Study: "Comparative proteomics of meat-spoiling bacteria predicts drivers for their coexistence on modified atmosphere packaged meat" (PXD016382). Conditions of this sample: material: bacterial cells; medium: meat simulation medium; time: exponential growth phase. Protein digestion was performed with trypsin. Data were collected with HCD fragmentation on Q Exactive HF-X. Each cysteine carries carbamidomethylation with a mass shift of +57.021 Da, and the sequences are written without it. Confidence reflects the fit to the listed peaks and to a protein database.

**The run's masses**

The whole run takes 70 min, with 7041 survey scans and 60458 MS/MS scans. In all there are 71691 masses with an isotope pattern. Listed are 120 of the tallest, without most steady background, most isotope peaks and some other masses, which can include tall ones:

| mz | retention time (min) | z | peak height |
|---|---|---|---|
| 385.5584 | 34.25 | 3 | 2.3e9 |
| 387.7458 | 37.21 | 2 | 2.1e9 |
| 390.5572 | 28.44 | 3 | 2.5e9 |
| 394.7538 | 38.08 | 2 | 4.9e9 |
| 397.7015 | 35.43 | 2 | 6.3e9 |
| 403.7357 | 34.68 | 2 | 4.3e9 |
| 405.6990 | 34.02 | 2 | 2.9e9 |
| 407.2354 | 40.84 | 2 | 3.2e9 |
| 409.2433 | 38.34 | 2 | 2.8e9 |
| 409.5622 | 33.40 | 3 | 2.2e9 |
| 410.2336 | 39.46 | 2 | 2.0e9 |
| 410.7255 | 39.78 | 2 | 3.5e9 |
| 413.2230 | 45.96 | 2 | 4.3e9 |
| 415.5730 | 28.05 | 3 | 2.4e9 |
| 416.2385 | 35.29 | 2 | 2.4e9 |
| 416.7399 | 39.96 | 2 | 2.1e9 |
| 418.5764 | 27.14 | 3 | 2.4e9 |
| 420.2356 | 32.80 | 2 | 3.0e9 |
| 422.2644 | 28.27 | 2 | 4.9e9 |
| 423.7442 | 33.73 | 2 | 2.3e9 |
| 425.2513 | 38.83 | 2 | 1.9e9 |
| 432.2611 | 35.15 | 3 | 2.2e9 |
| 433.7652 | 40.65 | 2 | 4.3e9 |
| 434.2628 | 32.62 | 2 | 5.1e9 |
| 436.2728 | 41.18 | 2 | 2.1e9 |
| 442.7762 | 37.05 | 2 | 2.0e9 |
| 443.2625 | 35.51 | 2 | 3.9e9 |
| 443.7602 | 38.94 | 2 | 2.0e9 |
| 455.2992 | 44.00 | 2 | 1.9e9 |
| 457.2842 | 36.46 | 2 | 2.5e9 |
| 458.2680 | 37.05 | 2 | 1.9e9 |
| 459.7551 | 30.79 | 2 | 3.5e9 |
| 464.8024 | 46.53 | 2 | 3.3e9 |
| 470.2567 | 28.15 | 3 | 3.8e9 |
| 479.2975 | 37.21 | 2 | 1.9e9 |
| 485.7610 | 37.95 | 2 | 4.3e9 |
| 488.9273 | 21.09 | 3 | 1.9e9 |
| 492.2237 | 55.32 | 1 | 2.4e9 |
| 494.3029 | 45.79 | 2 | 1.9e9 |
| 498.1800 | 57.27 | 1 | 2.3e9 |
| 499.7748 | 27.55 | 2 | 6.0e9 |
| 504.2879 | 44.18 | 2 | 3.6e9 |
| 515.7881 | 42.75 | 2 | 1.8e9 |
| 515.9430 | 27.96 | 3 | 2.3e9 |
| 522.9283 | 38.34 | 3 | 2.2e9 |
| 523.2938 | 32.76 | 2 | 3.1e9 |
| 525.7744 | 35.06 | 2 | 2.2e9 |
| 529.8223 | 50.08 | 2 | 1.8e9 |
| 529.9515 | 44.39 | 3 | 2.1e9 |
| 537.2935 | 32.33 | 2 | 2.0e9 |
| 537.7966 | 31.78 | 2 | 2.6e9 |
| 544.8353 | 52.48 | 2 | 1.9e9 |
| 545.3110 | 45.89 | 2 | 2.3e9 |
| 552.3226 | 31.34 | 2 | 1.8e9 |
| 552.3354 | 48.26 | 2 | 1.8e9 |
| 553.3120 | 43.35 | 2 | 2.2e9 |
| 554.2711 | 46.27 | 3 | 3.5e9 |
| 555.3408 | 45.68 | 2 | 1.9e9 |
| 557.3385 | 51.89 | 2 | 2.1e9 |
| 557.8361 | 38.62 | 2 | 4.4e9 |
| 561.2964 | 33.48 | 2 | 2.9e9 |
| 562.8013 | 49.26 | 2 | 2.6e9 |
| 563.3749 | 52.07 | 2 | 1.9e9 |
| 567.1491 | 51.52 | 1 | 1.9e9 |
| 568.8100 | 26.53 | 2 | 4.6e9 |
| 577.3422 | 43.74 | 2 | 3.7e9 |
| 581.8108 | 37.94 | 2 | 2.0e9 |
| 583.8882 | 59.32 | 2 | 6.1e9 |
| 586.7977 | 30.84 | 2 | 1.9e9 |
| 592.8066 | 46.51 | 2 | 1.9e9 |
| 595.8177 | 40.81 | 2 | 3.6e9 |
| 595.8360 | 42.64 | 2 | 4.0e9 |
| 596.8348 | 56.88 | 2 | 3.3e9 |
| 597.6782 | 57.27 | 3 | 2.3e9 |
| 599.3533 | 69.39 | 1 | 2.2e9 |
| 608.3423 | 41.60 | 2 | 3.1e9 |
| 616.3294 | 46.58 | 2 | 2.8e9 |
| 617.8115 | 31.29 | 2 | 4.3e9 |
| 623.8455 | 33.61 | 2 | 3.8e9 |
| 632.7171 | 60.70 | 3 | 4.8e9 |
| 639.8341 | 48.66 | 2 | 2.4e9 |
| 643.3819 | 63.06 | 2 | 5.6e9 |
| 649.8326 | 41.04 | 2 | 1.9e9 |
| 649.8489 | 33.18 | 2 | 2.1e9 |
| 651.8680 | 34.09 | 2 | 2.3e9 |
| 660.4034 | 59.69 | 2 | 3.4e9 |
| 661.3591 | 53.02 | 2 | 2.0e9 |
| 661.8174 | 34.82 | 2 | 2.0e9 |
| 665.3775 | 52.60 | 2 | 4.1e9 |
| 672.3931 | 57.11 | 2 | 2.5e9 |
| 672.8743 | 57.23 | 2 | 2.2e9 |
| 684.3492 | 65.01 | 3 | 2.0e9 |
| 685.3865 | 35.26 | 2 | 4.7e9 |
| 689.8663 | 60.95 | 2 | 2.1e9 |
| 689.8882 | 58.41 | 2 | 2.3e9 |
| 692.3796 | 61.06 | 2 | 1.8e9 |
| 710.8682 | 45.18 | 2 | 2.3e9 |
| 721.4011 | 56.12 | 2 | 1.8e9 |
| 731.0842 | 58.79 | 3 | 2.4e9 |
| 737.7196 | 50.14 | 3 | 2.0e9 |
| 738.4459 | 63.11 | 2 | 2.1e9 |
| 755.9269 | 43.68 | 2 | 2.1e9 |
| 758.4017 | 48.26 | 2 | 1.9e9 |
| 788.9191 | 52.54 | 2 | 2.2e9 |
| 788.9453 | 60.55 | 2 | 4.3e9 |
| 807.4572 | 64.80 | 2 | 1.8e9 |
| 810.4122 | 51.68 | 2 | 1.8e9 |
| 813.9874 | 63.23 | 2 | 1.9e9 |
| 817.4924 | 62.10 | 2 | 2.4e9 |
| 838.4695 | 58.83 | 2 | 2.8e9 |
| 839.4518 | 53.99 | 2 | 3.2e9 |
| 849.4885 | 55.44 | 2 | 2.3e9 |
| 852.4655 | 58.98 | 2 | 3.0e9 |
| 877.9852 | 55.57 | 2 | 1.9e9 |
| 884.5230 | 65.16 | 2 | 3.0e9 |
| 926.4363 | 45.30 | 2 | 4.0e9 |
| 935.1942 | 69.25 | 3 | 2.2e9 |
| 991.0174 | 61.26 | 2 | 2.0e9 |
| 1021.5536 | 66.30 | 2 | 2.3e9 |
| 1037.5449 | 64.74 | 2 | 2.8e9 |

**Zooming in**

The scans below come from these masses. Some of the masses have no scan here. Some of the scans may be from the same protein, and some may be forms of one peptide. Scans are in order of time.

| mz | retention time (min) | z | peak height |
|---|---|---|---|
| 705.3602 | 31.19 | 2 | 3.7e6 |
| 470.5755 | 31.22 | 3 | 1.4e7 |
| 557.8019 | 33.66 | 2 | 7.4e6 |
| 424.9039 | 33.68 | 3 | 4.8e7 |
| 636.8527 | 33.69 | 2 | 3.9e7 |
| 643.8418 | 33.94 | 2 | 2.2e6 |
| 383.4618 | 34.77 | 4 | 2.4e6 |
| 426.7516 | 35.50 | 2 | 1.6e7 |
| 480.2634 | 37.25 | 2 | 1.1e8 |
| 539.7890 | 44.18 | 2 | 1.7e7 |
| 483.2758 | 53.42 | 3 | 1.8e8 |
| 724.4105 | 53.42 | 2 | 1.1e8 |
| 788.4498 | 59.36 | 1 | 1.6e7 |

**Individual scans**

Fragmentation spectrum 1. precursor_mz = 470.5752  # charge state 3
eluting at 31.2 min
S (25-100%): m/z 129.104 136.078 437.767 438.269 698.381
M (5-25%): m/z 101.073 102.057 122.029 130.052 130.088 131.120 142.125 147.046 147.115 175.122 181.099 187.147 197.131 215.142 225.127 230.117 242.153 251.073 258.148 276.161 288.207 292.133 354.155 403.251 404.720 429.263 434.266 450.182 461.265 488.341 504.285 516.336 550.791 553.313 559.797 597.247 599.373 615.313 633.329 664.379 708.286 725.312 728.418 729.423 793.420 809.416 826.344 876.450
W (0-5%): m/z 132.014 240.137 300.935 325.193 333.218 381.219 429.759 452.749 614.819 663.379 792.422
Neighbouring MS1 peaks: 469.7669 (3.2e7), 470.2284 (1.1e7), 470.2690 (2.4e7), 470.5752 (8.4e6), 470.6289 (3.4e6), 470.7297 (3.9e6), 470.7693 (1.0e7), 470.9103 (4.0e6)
Proposed peptide: YQEIDKESEIR (confidence 99%)
Protein: endopeptidase La (BTBSAS_30090, A0A1D2LHV6)
Fragment ions:
175.122  y1
288.207  y2
504.285  y4
633.329  y5
381.219  y6++
876.450  y7
559.797  y9++
292.133  b2
615.313  y5-H2O
550.791  y9-H2O++
614.819  y10-H2O++
101.073  imm(Q)
102.057  imm(E)
136.078  imm(Y)

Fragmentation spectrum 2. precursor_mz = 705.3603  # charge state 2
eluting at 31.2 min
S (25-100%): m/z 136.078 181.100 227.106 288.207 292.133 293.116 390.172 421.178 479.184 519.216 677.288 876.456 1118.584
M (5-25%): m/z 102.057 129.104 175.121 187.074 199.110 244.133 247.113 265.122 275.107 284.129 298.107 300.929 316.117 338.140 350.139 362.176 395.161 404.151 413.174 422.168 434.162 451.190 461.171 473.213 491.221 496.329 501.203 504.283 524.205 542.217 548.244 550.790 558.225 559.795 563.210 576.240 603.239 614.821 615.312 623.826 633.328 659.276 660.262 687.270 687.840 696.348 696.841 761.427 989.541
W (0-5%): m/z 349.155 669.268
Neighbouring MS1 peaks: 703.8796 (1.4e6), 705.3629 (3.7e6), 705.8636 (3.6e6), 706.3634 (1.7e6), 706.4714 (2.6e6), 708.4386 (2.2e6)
The same neutral mass as scan 1, at another charge and at about the same time. Shared peaks include scan 1's b2, y1, y2, y4, y5, y7 and y9++.
Proposed peptide: YQEIDKESEIR (confidence 99%)
Protein: endopeptidase La (BTBSAS_30090, A0A1D2LHV6)
Fragment ions:
175.121  y1
288.207  y2
504.283  y4
633.328  y5
761.427  y6
876.456  y7
989.541  y8
1118.584  y9
559.795  y9++
623.826  y10++
292.133  b2
421.178  b3
615.312  y5-H2O
550.790  y9-H2O++
614.821  y10-H2O++
275.107  b2-NH3
404.151  b3-NH3
696.348  p-H2O++
696.841  p-NH3++
102.057  imm(E)
136.078  imm(Y)

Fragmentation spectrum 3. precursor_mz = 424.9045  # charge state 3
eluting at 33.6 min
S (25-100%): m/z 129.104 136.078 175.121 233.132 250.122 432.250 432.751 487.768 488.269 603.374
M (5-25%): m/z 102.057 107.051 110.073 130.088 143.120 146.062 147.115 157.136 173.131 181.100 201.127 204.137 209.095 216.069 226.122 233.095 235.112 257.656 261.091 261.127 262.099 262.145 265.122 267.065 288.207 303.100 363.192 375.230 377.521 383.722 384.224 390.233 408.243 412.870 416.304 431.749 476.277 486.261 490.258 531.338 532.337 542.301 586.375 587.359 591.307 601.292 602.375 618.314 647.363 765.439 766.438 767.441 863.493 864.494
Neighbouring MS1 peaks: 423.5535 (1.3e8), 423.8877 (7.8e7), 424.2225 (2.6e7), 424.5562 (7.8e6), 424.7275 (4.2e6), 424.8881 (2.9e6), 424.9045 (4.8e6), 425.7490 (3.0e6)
Proposed peptide: ANKEVLQDIDK (confidence 90%)
Protein: PTS beta-glucoside transporter subunit EIIBCA (CNY62_04810, A0A1D2LFM2)
Fragment ions:
147.115  y1
262.145  y2
375.230  y3
490.258  y4
618.314  y5
542.301  b5
129.104  y1-H2O
130.088  y1-NH3
601.292  y5-NH3
765.439  b7-H2O
102.057  imm(E)
Apparently also in the isolation window: SGIDLKES, 2+, precursor 424.73. Ions: y3 363.192, y4 476.277, b5 486.261, y5 591.307

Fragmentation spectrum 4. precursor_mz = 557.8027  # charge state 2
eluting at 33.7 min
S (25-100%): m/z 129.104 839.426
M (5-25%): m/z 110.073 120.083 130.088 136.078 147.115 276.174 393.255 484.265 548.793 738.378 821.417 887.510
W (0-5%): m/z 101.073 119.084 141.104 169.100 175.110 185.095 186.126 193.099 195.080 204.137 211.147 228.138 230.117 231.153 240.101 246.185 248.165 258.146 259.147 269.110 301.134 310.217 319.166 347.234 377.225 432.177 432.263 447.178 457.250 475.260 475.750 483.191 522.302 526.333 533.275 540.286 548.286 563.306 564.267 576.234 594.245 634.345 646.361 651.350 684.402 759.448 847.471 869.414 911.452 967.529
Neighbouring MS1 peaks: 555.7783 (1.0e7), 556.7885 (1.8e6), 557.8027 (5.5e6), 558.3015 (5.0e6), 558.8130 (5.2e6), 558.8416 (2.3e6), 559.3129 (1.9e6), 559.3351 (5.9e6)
Proposed peptide: FKTSEEFVK (confidence 99%)
Protein: endopeptidase La (BTBSAS_30090, A0A1D2LHV6)
Fragment ions:
147.115  y1
246.185  y2
393.255  y3
522.302  y4
651.350  y5
738.378  y6
839.426  y7
967.529  y8
484.265  y8++
276.174  b2
377.225  b3
869.414  b7
129.104  y1-H2O
130.088  y1-NH3
821.417  y7-H2O
475.260  y8-H2O++
475.750  y8-NH3++
259.147  b2-NH3
548.793  p-H2O++
447.178  TSEE internal
120.083  imm(F)

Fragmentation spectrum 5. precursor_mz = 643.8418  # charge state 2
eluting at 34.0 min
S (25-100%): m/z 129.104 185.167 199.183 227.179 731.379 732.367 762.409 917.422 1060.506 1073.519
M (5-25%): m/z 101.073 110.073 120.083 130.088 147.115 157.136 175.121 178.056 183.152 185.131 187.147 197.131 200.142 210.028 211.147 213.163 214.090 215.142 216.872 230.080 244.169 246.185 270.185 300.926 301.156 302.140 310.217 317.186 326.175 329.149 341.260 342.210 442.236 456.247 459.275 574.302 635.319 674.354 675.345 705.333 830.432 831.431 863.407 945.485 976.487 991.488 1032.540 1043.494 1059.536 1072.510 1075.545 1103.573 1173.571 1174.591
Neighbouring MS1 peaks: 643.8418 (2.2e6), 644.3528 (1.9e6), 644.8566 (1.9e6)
Proposed peptide: IIDNVGGEQN[+0.9840]VK (confidence 80%) / IIDNVGGEQ[+0.9840]NVK (confidence 15%)
Too few site-determining ions to place the modification firmly.
Protein: PTS beta-glucoside transporter subunit EIIBCA (CNY62_04810, A0A1D2LFM2)
Fragment ions for the first candidate:
147.115  y1
246.185  y2
675.345  y6
732.367  y7
831.431  y8
945.485  y9
1060.506  y10
227.179  b2
342.210  b3
456.247  b4
129.104  y1-H2O
130.088  y1-NH3
199.183  a2
329.149  DNV internal
442.236  IDNV internal
101.073  imm(Q)

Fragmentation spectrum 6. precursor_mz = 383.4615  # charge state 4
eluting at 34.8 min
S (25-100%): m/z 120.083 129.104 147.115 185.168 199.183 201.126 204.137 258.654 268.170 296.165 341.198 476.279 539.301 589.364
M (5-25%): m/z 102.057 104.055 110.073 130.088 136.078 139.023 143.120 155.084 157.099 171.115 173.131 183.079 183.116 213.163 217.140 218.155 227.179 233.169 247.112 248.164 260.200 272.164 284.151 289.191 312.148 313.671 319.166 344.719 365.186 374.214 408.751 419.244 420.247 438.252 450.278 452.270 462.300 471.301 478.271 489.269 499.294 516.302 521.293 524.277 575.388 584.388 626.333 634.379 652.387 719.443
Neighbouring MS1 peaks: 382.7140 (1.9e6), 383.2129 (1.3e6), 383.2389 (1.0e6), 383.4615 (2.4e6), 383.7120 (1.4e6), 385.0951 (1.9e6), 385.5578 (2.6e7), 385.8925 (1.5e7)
Proposed peptide: FLKEGDTIHAVDGK via the M+1 peak (confidence 80%) / another sequence or form (confidence 20%)
Protein: endopeptidase La (BTBSAS_30090, A0A1D2LHV6), if the peptide is right
Fragment ions:
147.115  y1
204.137  y2
319.166  y3
489.269  y5
626.333  y6
313.671  y6++
129.104  y1-H2O
130.088  y1-NH3
233.169  a2
102.057  imm(E)
110.073  imm(H)
120.083  imm(F)

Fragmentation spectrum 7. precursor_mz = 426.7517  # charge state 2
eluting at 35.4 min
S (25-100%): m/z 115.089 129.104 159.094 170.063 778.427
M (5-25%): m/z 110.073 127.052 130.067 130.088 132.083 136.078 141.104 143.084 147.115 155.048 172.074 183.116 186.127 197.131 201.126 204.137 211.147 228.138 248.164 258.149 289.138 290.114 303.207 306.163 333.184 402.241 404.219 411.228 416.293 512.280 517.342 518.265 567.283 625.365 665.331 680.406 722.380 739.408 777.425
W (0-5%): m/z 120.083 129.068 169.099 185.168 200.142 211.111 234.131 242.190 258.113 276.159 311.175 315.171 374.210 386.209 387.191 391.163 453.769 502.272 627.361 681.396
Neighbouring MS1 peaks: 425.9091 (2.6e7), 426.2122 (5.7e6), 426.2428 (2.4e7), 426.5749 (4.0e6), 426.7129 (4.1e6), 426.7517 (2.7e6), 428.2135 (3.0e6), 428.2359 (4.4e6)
Proposed peptide: INITYTK (confidence 99%)
Protein: endopeptidase La (BTBSAS_30090, A0A1D2LHV6)
Fragment ions:
147.115  y1
248.164  y2
411.228  y3
512.280  y4
625.365  y5
739.408  y6
228.138  b2
129.104  y1-H2O
130.088  y1-NH3
722.380  y6-NH3
211.111  b2-NH3
200.142  a2
136.078  imm(Y)
Apparently also in the isolation window: GNYTLGVK, 2+, precursor 426.24. Ions: b2 172.074, y3 303.207, y4 416.293, y5 517.342, y6 680.406

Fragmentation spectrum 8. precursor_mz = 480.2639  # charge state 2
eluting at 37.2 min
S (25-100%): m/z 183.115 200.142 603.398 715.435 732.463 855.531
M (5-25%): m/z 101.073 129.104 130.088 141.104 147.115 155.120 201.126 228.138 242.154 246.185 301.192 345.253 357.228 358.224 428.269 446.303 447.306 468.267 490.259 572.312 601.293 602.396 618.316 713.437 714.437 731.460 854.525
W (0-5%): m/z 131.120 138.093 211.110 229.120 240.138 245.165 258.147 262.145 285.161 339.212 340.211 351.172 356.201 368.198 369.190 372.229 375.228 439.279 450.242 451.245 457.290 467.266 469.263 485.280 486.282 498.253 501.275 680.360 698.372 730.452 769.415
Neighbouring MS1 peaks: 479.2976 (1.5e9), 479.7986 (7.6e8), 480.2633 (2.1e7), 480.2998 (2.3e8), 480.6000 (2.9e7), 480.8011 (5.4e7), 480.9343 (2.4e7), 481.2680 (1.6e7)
Against scan 3, this peptide measures about 313.18 Da lighter. The peaks in common include that scan's y1, y2, y3, y4 and y5. Shifted by that mass: that scan's b5 to 229.120 (b2 here).
Proposed peptide: EVLQDIDK (confidence 90%)
Protein: PTS beta-glucoside transporter subunit EIIBCA (CNY62_04810, A0A1D2LFM2)
Fragment ions:
147.115  y1
262.145  y2
375.228  y3
490.259  y4
618.316  y5
229.120  b2
698.372  b6
129.104  y1-H2O
130.088  y1-NH3
601.293  y5-NH3
211.110  b2-H2O
680.360  b6-H2O
201.126  a2
101.073  imm(Q)

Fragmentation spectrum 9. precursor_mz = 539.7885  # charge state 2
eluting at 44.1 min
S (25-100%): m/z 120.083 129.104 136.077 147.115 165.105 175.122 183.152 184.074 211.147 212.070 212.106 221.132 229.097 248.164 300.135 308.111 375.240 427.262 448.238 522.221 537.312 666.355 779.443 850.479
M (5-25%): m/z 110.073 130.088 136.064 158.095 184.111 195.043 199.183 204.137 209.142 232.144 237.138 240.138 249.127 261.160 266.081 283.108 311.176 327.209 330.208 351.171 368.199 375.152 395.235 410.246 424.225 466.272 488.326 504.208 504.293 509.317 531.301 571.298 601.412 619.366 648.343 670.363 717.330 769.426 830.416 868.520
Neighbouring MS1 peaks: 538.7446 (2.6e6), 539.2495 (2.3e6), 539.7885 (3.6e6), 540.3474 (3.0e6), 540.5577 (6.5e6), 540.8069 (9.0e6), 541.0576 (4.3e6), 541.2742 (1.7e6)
Proposed peptide: NNAIEAAFTK (confidence 99%)
Protein: endopeptidase La (BTBSAS_30090, A0A1D2LHV6)
Fragment ions:
147.115  y1
248.164  y2
395.235  y3
466.272  y4
537.312  y5
666.355  y6
779.443  y7
850.479  y8
229.097  b2
300.135  b3
129.104  y1-H2O
130.088  y1-NH3
648.343  y6-H2O
212.070  b2-NH3
283.108  b3-NH3
120.083  imm(F)

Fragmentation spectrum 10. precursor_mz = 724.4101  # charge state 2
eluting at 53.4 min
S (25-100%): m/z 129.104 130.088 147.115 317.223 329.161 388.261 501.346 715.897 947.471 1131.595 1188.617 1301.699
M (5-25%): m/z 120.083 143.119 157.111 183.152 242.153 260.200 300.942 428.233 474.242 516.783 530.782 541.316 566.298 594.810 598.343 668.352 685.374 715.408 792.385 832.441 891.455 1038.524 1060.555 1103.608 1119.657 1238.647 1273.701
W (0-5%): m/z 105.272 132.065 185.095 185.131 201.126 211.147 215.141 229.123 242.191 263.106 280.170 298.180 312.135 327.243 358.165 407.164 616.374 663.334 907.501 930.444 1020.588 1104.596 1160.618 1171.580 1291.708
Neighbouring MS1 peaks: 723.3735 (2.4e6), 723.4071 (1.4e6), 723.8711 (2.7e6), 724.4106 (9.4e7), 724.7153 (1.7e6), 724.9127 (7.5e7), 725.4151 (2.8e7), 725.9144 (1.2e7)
Proposed peptide: RGDVLGSFDIAGIK (confidence 99%)
Protein: PTS beta-glucoside transporter subunit EIIBCA (CNY62_04810, A0A1D2LFM2)
Fragment ions:
147.115  y1
260.200  y2
317.223  y3
388.261  y4
501.346  y5
616.374  y6
907.501  y9
1020.588  y10
1119.657  y11
1291.708  y13
329.161  b3
428.233  b4
541.316  b5
598.343  b6
685.374  b7
832.441  b8
947.471  b9
474.242  b9++
1060.555  b10
530.782  b10++
1131.595  b11
566.298  b11++
1188.617  b12
594.810  b12++
1301.699  b13
129.104  y1-H2O
130.088  y1-NH3
242.191  y2-H2O
1273.701  y13-H2O
312.135  b3-NH3
930.444  b9-NH3
1171.580  b12-NH3
1160.618  a12
715.408  p-H2O++
715.897  p-NH3++
185.131  IA internal
201.126  DI-CO internal
229.123  DI internal
242.153  IAG internal
263.106  FD internal
407.164  GSFD internal
120.083  imm(F)
Apparently also in the isolation window: LPSLFVETSVNDK, 2+, precursor 724.90. Ions: b2 211.147, b3 298.180, y7 792.385, y8 891.455, y9 1038.524, y11 1238.647

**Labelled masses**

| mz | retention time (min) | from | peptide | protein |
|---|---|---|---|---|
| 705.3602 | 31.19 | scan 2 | YQEIDKESEIR | endopeptidase La (A0A1D2LHV6) |
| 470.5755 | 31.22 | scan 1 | YQEIDKESEIR | endopeptidase La (A0A1D2LHV6) |
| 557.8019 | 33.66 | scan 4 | FKTSEEFVK | endopeptidase La (A0A1D2LHV6) |
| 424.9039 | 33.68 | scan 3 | ANKEVLQDIDK | PTS beta-glucoside transporter subunit EIIBCA (A0A1D2LFM2) |
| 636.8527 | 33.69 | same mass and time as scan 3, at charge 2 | ANKEVLQDIDK | PTS beta-glucoside transporter subunit EIIBCA (A0A1D2LFM2) |
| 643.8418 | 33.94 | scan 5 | IIDNVGGEQN[+0.9840]VK (site uncertain) | PTS beta-glucoside transporter subunit EIIBCA (A0A1D2LFM2) |
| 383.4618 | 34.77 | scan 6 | FLKEGDTIHAVDGK via the M+1 peak (uncertain) | endopeptidase La (A0A1D2LHV6), if the peptide is right |
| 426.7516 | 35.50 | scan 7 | INITYTK | endopeptidase La (A0A1D2LHV6) |
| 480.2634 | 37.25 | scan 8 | EVLQDIDK | PTS beta-glucoside transporter subunit EIIBCA (A0A1D2LFM2) |
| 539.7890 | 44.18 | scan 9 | NNAIEAAFTK | endopeptidase La (A0A1D2LHV6) |
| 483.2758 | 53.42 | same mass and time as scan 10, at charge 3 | RGDVLGSFDIAGIK | PTS beta-glucoside transporter subunit EIIBCA (A0A1D2LFM2) |
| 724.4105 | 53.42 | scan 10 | RGDVLGSFDIAGIK | PTS beta-glucoside transporter subunit EIIBCA (A0A1D2LFM2) |
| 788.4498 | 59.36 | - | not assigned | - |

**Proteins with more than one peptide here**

- Scans 1, 2, 4, 7 and 9: 4 peptides of endopeptidase La (BTBSAS_30090, A0A1D2LHV6). These scans cover residues 78-88, 110-119, 160-168 and 179-185 of its 352 residues. Scan 6 may belong here too.
- Scans 3, 5, 8 and 10: 4 peptides of PTS beta-glucoside transporter subunit EIIBCA (CNY62_04810, A0A1D2LFM2). These scans cover residues 12-23, 42-52 and 569-582 of its 622 residues.